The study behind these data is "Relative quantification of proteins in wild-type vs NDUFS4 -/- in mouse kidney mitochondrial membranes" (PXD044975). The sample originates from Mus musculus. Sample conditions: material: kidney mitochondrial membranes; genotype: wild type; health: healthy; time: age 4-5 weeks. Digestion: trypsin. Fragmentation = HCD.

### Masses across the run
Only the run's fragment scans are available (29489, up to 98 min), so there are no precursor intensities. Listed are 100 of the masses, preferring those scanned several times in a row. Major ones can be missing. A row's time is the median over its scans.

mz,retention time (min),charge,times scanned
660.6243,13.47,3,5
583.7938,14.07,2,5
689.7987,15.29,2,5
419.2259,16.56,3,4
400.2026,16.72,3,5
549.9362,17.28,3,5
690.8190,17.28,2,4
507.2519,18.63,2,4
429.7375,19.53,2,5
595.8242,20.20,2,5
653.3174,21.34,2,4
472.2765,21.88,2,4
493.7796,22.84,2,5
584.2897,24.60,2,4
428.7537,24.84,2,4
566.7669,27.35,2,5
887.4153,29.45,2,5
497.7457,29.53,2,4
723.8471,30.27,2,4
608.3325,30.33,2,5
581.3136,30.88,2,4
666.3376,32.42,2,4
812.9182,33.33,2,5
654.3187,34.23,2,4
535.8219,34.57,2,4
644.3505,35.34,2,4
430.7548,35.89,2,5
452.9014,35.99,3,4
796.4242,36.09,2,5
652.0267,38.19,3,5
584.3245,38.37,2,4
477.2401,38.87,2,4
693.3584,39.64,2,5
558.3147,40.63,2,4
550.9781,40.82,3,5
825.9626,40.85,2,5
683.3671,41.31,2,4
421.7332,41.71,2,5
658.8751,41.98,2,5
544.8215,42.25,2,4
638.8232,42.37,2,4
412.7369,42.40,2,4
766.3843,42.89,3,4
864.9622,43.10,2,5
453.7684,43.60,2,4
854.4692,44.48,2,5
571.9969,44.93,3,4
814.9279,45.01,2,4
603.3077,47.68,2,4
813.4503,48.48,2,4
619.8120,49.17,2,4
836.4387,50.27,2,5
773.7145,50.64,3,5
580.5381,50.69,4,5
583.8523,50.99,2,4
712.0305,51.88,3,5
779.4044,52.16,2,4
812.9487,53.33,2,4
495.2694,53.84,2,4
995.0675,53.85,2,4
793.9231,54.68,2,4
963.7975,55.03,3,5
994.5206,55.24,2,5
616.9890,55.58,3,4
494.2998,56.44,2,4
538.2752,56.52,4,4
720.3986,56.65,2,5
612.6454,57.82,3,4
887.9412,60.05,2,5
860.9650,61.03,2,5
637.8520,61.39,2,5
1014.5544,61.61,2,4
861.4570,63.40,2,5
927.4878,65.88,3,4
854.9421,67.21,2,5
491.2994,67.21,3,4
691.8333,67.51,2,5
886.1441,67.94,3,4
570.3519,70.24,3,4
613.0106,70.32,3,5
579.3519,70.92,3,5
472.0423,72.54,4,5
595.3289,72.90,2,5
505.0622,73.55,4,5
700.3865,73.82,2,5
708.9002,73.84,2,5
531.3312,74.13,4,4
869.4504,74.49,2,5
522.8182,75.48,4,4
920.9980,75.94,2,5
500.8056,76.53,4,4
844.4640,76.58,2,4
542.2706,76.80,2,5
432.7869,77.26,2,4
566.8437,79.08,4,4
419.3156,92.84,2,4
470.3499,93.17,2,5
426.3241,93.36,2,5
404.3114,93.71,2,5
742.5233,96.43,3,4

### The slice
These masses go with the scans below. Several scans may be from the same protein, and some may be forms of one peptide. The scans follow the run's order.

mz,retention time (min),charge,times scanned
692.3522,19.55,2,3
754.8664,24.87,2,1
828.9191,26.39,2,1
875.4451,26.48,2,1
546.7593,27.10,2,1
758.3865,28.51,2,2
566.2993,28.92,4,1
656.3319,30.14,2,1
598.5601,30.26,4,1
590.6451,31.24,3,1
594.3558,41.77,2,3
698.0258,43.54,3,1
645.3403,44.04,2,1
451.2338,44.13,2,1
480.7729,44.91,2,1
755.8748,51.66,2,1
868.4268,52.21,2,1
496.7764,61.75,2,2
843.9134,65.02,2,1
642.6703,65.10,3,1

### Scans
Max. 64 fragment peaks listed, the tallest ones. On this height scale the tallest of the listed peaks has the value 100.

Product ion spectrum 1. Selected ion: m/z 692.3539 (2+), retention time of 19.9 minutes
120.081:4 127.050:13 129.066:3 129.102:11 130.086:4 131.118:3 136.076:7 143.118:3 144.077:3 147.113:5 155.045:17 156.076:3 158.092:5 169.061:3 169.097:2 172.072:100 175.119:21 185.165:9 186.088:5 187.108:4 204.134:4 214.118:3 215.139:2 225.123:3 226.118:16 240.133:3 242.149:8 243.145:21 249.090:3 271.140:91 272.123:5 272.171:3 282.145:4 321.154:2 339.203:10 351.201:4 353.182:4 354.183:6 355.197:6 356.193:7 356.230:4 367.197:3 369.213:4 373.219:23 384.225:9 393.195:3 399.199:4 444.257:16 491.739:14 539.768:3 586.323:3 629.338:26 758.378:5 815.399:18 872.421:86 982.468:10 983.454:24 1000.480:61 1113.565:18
Peak identities: none made
Leading candidate: no peptide assigned

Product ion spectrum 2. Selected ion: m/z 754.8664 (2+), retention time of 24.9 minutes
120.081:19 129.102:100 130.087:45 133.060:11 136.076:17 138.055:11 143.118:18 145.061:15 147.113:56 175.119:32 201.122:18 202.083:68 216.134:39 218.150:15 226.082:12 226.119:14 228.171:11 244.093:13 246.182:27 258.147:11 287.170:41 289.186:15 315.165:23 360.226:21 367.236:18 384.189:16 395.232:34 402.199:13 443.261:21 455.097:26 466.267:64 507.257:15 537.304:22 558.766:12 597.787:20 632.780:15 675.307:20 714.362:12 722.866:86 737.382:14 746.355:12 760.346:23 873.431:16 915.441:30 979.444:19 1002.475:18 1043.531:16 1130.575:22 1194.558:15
Peak identities:
y1 +K 147.113
y2 +V 246.182
y4 +NM(ox) 507.257
y8 979.444
y10 +SK 1194.558
y10++ 597.787
b2 +SG 145.061
b3 +G 202.083
b4 +L 315.165
b5 +S 402.199
b8 +KDD 760.346
b9 +I 873.431
b10 +E 1002.475
b11++ +N 558.766
y1-H2O 129.102
y1-NH3 130.087
y2-H2O 228.171
y4-CH4SO 443.261
y8-CH4SO 915.441
y9-CH4SO 1043.531
y10-CH4SO 1130.575
b5-H2O 384.189
a4 287.170
parent-CH4SO++ 722.866
parent-NH3++ 746.355
GLS internal 258.147
Leading candidate: SGGLSKDDIENM(ox)VK 0.99
Protein: Stress-70 protein, mitochondrial (Hspa9, P38647)

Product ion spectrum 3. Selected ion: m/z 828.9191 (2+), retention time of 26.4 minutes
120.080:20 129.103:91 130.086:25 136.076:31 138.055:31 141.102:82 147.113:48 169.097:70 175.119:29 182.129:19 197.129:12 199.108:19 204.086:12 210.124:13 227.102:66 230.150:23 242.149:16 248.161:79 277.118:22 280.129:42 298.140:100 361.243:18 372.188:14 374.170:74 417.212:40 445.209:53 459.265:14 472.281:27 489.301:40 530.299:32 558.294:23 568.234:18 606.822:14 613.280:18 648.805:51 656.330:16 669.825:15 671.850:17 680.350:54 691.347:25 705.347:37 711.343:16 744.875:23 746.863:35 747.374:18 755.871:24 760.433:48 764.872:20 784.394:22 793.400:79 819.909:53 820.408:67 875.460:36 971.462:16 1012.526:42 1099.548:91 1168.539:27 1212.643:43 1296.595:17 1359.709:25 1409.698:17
Peak identities:
y1 +K 147.113
y2 +T 248.161
y3 +L 361.243
y4 +Q 489.301
y6 +RD 760.433
y7 +D 875.460
y8 +H 1012.526
y9 +S 1099.548
y10 +L 1212.643
y10++ 606.822
y11 +F 1359.709
y11++ 680.350
y12++ +E 744.875
y13++ +P 793.400
b2 +AP 169.097
b3 +E 298.140
b4 +F 445.209
b5 +L 558.294
b10 1168.539
b11 +Q 1296.595
b11++ 648.805
b12 +L 1409.698
b12++ 705.347
b13++ +T 755.871
y1-H2O 129.103
y1-NH3 130.086
y2-H2O 230.150
y4-NH3 472.281
y11-NH3++ 671.850
y13-H2O++ 784.394
b3-H2O 280.129
b13-H2O++ 746.863
a2 141.102
a4 417.212
a5 530.299
parent-H2O++ 819.909
parent-NH3++ 820.408
PE-CO internal 199.108
PE internal 227.102
QL internal 242.149
EF internal 277.118
PEF internal 374.170
PEFLSH internal 711.343
Imm-F 120.080
Leading candidate: APEFLSHDRDQLTK 0.99
Protein: Acyl-coenzyme A synthetase ACSM2, mitochondrial (Acsm2, Q8K0L3)

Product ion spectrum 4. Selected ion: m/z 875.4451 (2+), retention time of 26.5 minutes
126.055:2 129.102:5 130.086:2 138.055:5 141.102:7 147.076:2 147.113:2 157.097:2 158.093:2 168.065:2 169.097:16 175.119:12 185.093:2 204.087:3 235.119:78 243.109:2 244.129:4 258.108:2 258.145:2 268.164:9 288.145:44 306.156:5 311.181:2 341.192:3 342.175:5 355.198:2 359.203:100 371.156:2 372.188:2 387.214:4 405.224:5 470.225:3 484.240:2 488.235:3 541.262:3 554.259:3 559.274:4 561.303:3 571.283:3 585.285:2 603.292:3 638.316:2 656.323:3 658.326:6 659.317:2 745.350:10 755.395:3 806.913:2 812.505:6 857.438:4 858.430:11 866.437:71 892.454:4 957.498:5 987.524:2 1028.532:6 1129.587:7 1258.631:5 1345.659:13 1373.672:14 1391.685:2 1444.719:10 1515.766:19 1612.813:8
Peak identities:
y1 +R 175.119
y3 +PS 359.203
y5 +PD 571.283
y7 +SS 745.350
y8 +I 858.430
y9 +V 957.498
y10 +A 1028.532
y11 +T 1129.587
y12 +E 1258.631
y13 +S 1345.659
y14 +V 1444.719
y15 +A 1515.766
y16 +P 1612.813
y16++ 806.913
b2 +HP 235.119
b3 +A 306.156
b4 +V 405.224
b9 892.454
b14 1391.685
y1-NH3 158.093
y3-H2O 341.192
y3-NH3 342.175
y5-NH3 554.259
b3-H2O 288.145
b4-H2O 387.214
b6-H2O 603.292
b10-H2O 987.524
b14-H2O 1373.672
parent-H2O++ 866.437
PA-CO internal 141.102
SP-CO internal 157.097
PA internal 169.097
SP internal 185.093
AVS internal 258.145
PAV internal 268.164
PAVS internal 355.198
PAVSE internal 484.240
PAVSET internal 585.285
Leading candidate: HPAVSETAVISSPDPSR 0.99
Protein: Acyl-coenzyme A synthetase ACSM2, mitochondrial (Acsm2, Q8K0L3)

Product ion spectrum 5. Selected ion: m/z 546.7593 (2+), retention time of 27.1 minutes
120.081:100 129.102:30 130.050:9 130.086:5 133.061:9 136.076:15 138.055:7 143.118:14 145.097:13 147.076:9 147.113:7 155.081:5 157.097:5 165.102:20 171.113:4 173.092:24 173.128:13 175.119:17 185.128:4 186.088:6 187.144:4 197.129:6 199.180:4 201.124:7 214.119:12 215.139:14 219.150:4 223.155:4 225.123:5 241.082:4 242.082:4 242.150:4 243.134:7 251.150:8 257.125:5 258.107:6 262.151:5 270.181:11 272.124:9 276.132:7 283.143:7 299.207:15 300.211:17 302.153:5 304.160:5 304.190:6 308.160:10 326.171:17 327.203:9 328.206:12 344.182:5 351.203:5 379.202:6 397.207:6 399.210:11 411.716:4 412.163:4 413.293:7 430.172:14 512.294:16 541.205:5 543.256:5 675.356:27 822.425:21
Peak identities: none made
Leading candidate: no confident match

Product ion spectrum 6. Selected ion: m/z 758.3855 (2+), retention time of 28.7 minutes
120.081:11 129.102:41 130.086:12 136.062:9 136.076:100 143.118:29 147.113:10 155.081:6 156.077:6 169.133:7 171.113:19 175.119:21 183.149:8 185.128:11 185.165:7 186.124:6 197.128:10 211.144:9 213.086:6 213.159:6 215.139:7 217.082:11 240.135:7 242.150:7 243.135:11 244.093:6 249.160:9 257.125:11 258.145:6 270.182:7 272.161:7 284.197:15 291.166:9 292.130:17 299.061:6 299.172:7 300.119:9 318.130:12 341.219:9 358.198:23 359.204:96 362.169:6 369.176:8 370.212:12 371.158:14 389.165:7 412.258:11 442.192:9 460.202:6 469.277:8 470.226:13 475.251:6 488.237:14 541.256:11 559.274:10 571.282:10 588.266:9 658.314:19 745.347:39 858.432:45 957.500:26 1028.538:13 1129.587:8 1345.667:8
Relative to scan 4, the neutral mass is about 234.12 Da lighter. The peaks in common include scan 4's y3, y5, y7, y8, y9, y10, y11 and y13.
Peak identities:
y1 +R 175.119
y3 +PS 359.204
y5 +PD 571.282
y6 +S 658.314
y7 +S 745.347
y8 +I 858.432
y9 +V 957.500
y10 +A 1028.538
y11 +T 1129.587
y13 +SE 1345.667
b2 +AV 171.113
b3 +S 258.145
b5 +ET 488.237
b6 +A 559.274
b3-H2O 240.135
b4-H2O 369.176
b5-H2O 470.226
b6-H2O 541.256
a2 143.118
VI-CO internal 185.165
PD internal 213.086
VI internal 213.159
SE internal 217.082
TAV internal 272.161
AVI internal 284.197
SPD internal 300.119
SET internal 318.130
SETA internal 389.165
Leading candidate: AVSETAVISSPDPSR 0.99
Protein: Acyl-coenzyme A synthetase ACSM2, mitochondrial (Acsm2, Q8K0L3)

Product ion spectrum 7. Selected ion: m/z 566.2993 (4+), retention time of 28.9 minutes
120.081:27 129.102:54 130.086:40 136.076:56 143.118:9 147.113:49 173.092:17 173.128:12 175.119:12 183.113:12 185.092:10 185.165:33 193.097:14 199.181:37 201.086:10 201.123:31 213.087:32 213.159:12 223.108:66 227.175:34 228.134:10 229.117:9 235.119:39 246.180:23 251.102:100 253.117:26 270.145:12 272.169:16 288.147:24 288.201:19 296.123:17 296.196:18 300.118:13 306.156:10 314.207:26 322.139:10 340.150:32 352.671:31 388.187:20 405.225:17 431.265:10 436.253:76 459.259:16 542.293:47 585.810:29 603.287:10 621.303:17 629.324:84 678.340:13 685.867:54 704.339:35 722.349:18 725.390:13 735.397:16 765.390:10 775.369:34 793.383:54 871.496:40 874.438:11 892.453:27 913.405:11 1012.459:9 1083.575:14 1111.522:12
Against scan 4, the neutral mass is about 512.29 Da heavier. Recurring here: scan 4's b2, b3, b4 and b9. Moved by the same mass: scan 4's y3 to 871.496 (y8 here), y5 to 1083.575 (y10 here).
Peak identities:
y1 +K 147.113
y2 +V 246.180
y3++ +V 173.128
y8 871.496
y8++ 436.253
y10 +PD 1083.575
y10++ 542.293
y11++ +S 585.810
y12++ +S 629.324
y13++ +I 685.867
y14++ +V 735.397
b2 +HP 235.119
b3 +A 306.156
b4 +V 405.225
b6 +SE 621.303
b7 +T 722.349
b8 +A 793.383
b9 +V 892.453
y1-H2O 129.102
y1-NH3 130.086
b3-H2O 288.147
b6-H2O 603.287
b7-H2O 704.339
b7-H2O++ 352.671
b8-H2O 775.369
b8-H2O++ 388.187
b9-H2O 874.438
a8 765.390
TA internal 173.092
IS-H2O internal 183.113
SP internal 185.092
VI-CO internal 185.165
IS internal 201.123
PD internal 213.087
VI internal 213.159
EV internal 229.117
SPD internal 300.118
Leading candidate: HPAVSETAVISSPDPSRGEVVK 0.99
Protein: Acyl-coenzyme A synthetase ACSM2, mitochondrial (Acsm2, Q8K0L3)

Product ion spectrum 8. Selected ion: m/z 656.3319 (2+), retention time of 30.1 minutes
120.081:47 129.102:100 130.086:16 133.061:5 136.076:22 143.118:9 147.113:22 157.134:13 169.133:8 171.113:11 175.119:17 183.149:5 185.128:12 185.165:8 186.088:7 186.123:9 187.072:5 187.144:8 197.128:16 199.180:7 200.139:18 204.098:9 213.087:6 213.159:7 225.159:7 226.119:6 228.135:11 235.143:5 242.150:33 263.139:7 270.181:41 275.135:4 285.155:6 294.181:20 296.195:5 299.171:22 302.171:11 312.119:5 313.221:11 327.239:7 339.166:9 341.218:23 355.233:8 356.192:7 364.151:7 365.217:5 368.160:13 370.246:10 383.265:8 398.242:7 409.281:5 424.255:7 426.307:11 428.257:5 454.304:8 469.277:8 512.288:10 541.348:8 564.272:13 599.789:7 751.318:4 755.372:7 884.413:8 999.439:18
Peak identities:
y1 +K 147.113
y2 +F 294.181
y4 +AF 512.288
y7 +GAN(deam) 755.372
y8 +E 884.413
y9 +D 999.439
y10++ +K 564.272
y11++ +A 599.789
b2 +IA 185.128
b3 +K 313.221
y1-H2O 129.102
y1-NH3 130.086
b3-NH3 296.195
a2 157.134
Imm-F 120.081
Leading candidate: IAKDEGAN(deam)AFFK 0.95
Protein: ADP/ATP translocase 1 (Slc25a4, P48962)

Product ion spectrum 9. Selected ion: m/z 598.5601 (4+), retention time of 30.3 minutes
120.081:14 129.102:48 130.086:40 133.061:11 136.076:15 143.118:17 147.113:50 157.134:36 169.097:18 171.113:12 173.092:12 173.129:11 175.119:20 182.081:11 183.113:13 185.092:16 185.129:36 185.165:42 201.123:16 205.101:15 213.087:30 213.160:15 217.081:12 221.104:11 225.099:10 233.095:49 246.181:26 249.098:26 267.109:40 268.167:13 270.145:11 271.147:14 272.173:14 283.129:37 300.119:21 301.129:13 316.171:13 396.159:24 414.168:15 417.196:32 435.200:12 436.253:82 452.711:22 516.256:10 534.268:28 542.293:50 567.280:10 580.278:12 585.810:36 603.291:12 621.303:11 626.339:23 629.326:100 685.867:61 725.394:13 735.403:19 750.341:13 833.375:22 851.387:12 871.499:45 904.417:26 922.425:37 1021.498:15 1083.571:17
Relative to scan 7, the neutral mass is about 129.04 Da heavier. The peaks in common include scan 7's y8, y8++, y10, y10++, y11++, y12++, y13++ and y14++. Shifted by that mass: that scan's b3 to 435.200 (b4 here), b4 to 534.268 (b5 here), b6 to 750.341 (b7 here), b7 to 851.387 (b8 here), b8 to 922.425 (b9 here).
Peak identities:
y1 +K 147.113
y2 +V 246.181
y3++ +V 173.129
y8 871.499
y8++ 436.253
y10 +PD 1083.571
y10++ 542.293
y11++ +S 585.810
y12++ +S 629.326
y13++ +I 685.867
y14++ +V 735.403
b2 +EH 267.109
b4 +PA 435.200
b5 +V 534.268
b6 +S 621.303
b7 +E 750.341
b8 +T 851.387
b9 +A 922.425
b10 +V 1021.498
y1-H2O 129.102
y1-NH3 130.086
b2-H2O 249.098
b5-H2O 516.256
b6-H2O 603.291
b8-H2O 833.375
b8-H2O++ 417.196
b9-H2O 904.417
b9-H2O++ 452.711
AV-CO internal 143.118
PA internal 169.097
AV internal 171.113
TA internal 173.092
IS-H2O internal 183.113
SP internal 185.092
VI-CO internal 185.165
IS internal 201.123
PD internal 213.087
VI internal 213.160
SE internal 217.081
PAV internal 268.167
SPD internal 300.119
Leading candidate: EHPAVSETAVISSPDPSRGEVVK 0.99
Protein: Acyl-coenzyme A synthetase ACSM2, mitochondrial (Acsm2, Q8K0L3)

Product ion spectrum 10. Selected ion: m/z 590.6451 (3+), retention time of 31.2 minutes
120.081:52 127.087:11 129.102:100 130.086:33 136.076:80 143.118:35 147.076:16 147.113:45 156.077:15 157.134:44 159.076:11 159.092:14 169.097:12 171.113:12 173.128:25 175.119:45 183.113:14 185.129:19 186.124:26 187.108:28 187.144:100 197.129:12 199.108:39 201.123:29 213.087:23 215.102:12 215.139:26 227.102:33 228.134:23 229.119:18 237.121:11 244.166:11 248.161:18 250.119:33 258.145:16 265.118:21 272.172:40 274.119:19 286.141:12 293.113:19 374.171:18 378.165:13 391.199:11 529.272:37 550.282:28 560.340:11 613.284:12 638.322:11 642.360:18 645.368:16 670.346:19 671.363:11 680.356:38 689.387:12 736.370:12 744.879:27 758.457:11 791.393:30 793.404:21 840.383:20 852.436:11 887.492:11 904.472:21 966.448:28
Against scan 3, this peptide measures about 113.09 Da heavier. Shared peaks include that scan's y1, y2, y11++, y12++ and y13++.
Peak identities:
y1 +K 147.113
y2 +T 248.161
y9++ 550.282
y11++ +FL 680.356
y12++ +E 744.879
y13++ +P 793.404
y13+++ 529.272
b2 +LA 185.129
y1-H2O 129.102
y1-NH3 130.086
y12-NH3++ 736.370
a2 157.134
PEF internal 374.171
Imm-F 120.081
Leading candidate: LAPEFLSHDRDQLTK 0.90
Protein: Acyl-coenzyme A synthetase ACSM2, mitochondrial (Acsm2, Q8K0L3)

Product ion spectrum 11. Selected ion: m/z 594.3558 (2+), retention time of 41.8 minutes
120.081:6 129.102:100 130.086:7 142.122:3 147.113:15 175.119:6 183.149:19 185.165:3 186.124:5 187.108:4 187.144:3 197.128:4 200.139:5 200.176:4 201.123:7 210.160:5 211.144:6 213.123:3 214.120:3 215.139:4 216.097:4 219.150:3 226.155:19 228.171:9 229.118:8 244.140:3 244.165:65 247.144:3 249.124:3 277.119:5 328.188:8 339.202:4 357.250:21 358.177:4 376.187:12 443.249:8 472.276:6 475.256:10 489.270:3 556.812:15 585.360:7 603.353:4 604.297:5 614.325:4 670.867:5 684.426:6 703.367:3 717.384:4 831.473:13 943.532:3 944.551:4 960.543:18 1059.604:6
Peak identities:
y1 +K 147.113
y2 +P 244.165
y3 +L 357.250
y4 +D 472.276
y5 +L 585.360
y6 +V 684.426
y8 +EF 960.543
y9 +V 1059.604
b2 +KV 228.171
b5 +EFV 603.353
b7 +LD 831.473
b8 +L 944.551
y1-H2O 129.102
y1-NH3 130.086
y2-H2O 226.155
b2-H2O 210.160
b2-NH3 211.144
b3-H2O 339.202
a2 200.176
VE-CO internal 201.123
FV-CO internal 219.150
VE internal 229.118
FV internal 247.144
EF-CO internal 249.124
EF internal 277.119
VLD internal 328.188
VEF-H2O internal 358.177
VEF internal 376.187
VEFV internal 475.256
EFVL internal 489.270
Imm-F 120.081
Leading candidate: KVEFVLDLPK 0.99
Protein: Acyl-coenzyme A synthetase ACSM2, mitochondrial (Acsm2, Q8K0L3)

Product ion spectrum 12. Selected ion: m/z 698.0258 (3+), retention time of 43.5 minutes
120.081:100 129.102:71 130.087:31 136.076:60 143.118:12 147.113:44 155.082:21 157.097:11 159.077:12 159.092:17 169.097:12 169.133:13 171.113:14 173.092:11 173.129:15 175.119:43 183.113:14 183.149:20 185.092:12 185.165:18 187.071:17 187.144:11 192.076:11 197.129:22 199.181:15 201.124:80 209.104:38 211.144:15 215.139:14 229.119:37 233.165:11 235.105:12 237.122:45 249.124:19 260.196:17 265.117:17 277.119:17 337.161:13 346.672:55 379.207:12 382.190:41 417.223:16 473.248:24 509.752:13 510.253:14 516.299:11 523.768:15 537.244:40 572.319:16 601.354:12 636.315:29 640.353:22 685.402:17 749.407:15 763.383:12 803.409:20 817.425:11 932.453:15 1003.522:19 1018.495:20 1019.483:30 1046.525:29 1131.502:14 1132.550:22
Peak identities:
y1 +R 175.119
y5 537.244
y6 +V 636.315
b2 +DA 187.071
y5-CH4SO 473.248
y6-CH4SO 572.319
y7-CH4SO 685.402
a2 159.077
Leading candidate: DAEVSKSDIGEVILVGGM(ox)TR 0.80
Protein: Stress-70 protein, mitochondrial (Hspa9, P38647), if the peptide is right

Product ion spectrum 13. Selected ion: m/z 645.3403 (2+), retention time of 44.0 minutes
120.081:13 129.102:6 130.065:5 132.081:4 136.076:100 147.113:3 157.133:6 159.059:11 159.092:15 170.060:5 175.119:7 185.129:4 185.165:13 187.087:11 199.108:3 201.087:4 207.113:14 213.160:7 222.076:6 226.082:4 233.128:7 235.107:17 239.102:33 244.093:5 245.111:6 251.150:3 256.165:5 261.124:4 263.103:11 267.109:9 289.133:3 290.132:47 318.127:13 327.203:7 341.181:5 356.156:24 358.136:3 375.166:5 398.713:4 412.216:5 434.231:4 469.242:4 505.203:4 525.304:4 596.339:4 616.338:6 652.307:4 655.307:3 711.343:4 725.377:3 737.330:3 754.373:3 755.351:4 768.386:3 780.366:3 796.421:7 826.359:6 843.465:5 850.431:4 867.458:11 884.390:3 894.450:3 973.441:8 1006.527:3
Peak identities:
y2 +YG 239.102
b2 +VI 213.160
b3 +N 327.203
b7 725.377
b8 +A 796.421
b9 +A 867.458
b9-NH3 850.431
a2 185.165
AAL internal 256.165
PTAA internal 341.181
PTAAA internal 412.216
PTAAAL internal 525.304
Imm-Y 136.076
Leading candidate: VINEPTAAALAYG 0.99
Protein: Stress-70 protein, mitochondrial (Hspa9, P38647)

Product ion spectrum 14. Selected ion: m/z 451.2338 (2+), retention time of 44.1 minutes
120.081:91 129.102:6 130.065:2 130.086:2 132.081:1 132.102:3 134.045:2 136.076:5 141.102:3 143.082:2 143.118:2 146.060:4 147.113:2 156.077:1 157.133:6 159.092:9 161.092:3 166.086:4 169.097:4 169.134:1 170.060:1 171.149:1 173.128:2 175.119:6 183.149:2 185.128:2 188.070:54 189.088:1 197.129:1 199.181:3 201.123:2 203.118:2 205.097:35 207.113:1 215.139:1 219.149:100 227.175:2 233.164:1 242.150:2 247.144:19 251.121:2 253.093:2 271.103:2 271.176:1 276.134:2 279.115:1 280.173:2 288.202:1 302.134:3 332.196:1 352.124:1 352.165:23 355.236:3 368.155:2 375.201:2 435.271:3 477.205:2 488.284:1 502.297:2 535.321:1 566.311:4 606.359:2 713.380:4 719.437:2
Peak identities:
y1 +R 175.119
y2 +L 288.202
y3 +F 435.271
y4 +M 566.311
y5 +F 713.380
b2 +TS 189.088
y2-NH3 271.176
a2 161.092
Imm-F 120.081
Leading candidate: TSFMFLR 0.98
Protein: [Pyruvate dehydrogenase (acetyl-transferring)] kinase isozyme 1, mitochondrial (Pdk1, Q8BFP9)

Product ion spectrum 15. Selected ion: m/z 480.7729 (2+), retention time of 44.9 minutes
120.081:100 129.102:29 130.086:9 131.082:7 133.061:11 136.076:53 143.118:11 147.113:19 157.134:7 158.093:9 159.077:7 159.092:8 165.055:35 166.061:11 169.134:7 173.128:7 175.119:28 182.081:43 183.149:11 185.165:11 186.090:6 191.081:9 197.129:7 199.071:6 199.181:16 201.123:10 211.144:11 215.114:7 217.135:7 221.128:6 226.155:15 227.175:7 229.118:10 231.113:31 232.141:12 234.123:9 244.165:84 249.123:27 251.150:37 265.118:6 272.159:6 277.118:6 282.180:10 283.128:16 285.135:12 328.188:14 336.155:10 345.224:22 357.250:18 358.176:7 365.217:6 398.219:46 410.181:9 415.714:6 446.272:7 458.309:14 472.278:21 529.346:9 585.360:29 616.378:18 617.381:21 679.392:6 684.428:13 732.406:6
Compared with scan 11, the neutral mass is about 227.17 Da lighter. Shared peaks include scan 11's y1, y2, y3, y4, y5 and y6.
Peak identities:
y1 +K 147.113
y2 +P 244.165
y3 +L 357.250
y4 +D 472.278
y5 +L 585.360
y6 +V 684.428
b2 +EF 277.118
y1-H2O 129.102
y1-NH3 130.086
y2-H2O 226.155
b3-H2O 358.176
a2 249.123
VLD internal 328.188
Imm-F 120.081
Leading candidate: EFVLDLPK 0.99
Protein: Acyl-coenzyme A synthetase ACSM2, mitochondrial (Acsm2, Q8K0L3)

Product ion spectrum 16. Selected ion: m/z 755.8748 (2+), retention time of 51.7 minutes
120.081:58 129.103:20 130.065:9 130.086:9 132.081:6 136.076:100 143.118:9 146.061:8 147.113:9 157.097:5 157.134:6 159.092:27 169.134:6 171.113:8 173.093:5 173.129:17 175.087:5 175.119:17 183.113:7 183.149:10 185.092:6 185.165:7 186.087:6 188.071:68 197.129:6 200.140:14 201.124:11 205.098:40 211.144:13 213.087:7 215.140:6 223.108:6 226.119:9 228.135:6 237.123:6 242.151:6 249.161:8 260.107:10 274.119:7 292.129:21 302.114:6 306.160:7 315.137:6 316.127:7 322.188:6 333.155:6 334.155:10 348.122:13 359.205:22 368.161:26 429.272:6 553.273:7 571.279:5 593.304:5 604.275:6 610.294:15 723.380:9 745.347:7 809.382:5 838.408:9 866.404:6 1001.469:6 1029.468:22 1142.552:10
Peak identities: none made
Leading candidate: no reliable match

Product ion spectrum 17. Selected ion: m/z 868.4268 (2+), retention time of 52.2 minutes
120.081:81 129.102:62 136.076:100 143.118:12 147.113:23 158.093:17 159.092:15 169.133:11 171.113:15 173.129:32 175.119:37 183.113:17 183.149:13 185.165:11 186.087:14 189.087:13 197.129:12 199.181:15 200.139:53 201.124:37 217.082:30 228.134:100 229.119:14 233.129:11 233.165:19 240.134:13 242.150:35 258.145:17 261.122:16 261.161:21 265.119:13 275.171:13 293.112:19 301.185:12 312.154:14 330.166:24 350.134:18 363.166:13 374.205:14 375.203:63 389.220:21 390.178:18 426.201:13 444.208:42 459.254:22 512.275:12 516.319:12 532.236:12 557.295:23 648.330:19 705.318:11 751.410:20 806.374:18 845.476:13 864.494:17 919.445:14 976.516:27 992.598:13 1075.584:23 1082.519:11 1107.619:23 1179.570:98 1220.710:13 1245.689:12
Peak identities:
y1 +K 147.113
y3 +GP 301.185
y5 +AS 459.254
y7 +MD 705.318
y8 +T 806.374
y9 +L 919.445
y10 +Y 1082.519
y11 +P 1179.570
b2 +TD 217.082
b3 +I 330.166
b4 +N 444.208
b5 +L 557.295
y1-H2O 129.102
b3-H2O 312.154
b4-H2O 426.201
a2 189.087
LPY internal 374.205
Imm-Y 136.076
Leading candidate: TDINLPYLTMDASGPK 0.90
Protein: Stress-70 protein, mitochondrial (Hspa9, P38647)

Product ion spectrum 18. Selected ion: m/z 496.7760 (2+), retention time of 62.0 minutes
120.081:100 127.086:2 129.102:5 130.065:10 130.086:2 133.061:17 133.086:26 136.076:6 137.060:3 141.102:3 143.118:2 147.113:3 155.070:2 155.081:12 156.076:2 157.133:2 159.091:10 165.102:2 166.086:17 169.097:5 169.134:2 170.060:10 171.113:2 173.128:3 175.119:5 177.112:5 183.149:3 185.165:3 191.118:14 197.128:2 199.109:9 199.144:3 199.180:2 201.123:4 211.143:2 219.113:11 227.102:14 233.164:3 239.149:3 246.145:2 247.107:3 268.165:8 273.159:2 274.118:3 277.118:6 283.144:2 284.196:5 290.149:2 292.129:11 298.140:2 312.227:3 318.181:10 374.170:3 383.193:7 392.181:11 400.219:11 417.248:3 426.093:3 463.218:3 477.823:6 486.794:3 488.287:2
Peak identities:
y1 +F 166.086
y3 +PE 392.181
y4 +A 463.218
b2 +AF 219.113
b3 +V 318.181
b4 +V 417.248
y2-H2O 277.118
y3-H2O 374.170
a2 191.118
AP-CO internal 141.102
AP internal 169.097
PE-CO internal 199.109
VV internal 199.144
PE internal 227.102
VLA internal 284.196
APE internal 298.140
VVL internal 312.227
Imm-F 120.081
Leading candidate: AFVVLAPEF 0.99
Protein: Acyl-coenzyme A synthetase ACSM2, mitochondrial (Acsm2, Q8K0L3)

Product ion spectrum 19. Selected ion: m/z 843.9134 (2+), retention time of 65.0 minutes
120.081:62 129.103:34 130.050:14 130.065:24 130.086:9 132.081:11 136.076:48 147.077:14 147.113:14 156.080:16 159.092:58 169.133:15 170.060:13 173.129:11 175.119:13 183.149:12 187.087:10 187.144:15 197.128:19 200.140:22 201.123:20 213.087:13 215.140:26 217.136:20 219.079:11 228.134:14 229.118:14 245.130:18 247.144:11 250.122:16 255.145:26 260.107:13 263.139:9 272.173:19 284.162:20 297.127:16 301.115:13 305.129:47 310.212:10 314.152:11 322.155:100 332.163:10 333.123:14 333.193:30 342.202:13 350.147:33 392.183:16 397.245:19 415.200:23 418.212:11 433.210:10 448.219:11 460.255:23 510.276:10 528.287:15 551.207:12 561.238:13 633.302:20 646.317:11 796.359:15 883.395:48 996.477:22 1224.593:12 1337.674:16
Peak identities:
y1 +K 147.113
y2 +W 333.193
y3 +D 448.219
y5 +GQ 633.302
y6 +Y 796.359
y7 +S 883.395
y8 +I 996.477
y10 +DL 1224.593
y11 +L 1337.674
b2 +WY 350.147
y1-H2O 129.103
y1-NH3 130.086
a2 322.155
GQD internal 301.115
LDL internal 342.202
YLD internal 392.183
Imm-Y 136.076
Imm-W 159.092
Leading candidate: WYLDLISYGQDWK 0.99
Protein: Beta-hexosaminidase subunit beta (Hexb, P20060)

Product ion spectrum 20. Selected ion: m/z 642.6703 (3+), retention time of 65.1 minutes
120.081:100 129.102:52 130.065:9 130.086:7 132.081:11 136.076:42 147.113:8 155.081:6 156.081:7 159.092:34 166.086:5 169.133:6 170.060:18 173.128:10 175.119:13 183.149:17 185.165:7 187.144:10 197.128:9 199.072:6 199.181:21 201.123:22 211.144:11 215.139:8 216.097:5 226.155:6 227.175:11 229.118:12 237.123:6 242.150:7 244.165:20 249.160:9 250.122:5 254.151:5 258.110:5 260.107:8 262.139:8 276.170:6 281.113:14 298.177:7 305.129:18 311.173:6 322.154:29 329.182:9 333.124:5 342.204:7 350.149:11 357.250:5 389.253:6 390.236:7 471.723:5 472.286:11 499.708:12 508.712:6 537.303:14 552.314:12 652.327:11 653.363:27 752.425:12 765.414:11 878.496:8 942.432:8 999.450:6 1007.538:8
Peak identities:
y1 +K 147.113
y2 +D 262.139
y3 +K 390.236
y4 +F 537.303
y5 +D 652.327
y6 +L 765.414
y7 +L 878.496
y8 +E 1007.538
b2 +WY 350.149
y1-H2O 129.102
y1-NH3 130.086
a2 322.154
IQS-H2O internal 311.173
IQS internal 329.182
LLD internal 342.204
Imm-F 120.081
Imm-Y 136.076
Imm-W 159.092
Leading candidate: WYIQSLQELLDFKDK 0.99
Protein: [Pyruvate dehydrogenase (acetyl-transferring)] kinase isozyme 1, mitochondrial (Pdk1, Q8BFP9)

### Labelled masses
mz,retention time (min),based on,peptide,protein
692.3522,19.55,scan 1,unknown,-
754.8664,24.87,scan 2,SGGLSKDDIENM(ox)VK,Hspa9
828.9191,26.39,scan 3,APEFLSHDRDQLTK,Acsm2
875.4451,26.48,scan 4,HPAVSETAVISSPDPSR,Acsm2
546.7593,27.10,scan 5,unknown,-
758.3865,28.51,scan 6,AVSETAVISSPDPSR,Acsm2
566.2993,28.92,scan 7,HPAVSETAVISSPDPSRGEVVK,Acsm2
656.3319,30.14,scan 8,IAKDEGAN(deam)AFFK,Slc25a4
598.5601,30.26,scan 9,EHPAVSETAVISSPDPSRGEVVK,Acsm2
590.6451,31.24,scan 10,LAPEFLSHDRDQLTK,Acsm2
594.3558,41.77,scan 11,KVEFVLDLPK,Acsm2
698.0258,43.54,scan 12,DAEVSKSDIGEVILVGGM(ox)TR (uncertain),"Hspa9, if the peptide is right"
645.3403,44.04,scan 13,VINEPTAAALAYG,Hspa9
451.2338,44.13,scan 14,TSFMFLR,Pdk1
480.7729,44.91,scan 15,EFVLDLPK,Acsm2
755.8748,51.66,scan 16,unknown,-
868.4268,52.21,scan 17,TDINLPYLTMDASGPK,Hspa9
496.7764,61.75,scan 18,AFVVLAPEF,Acsm2
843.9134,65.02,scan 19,WYLDLISYGQDWK,Hexb
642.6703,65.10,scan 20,WYIQSLQELLDFKDK,Pdk1

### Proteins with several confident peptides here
- Scans 2, 13 and 17: 3 peptides of Stress-70 protein, mitochondrial (Hspa9, P38647). These scans cover residues 219-231, 325-340 and 550-563 of its 679 residues. Scan 12 may belong here too.
- Scans 3, 4, 6, 7, 9, 10, 11, 15 and 18: 9 peptides of Acyl-coenzyme A synthetase ACSM2, mitochondrial (Acsm2, Q8K0L3). These scans cover residues 485-526 and 544-553 of its 575 residues.
- Scans 14 and 20: 2 peptides of [Pyruvate dehydrogenase (acetyl-transferring)] kinase isozyme 1, mitochondrial (Pdk1, Q8BFP9). These scans cover residues 74-80 and 113-127 of its 434 residues.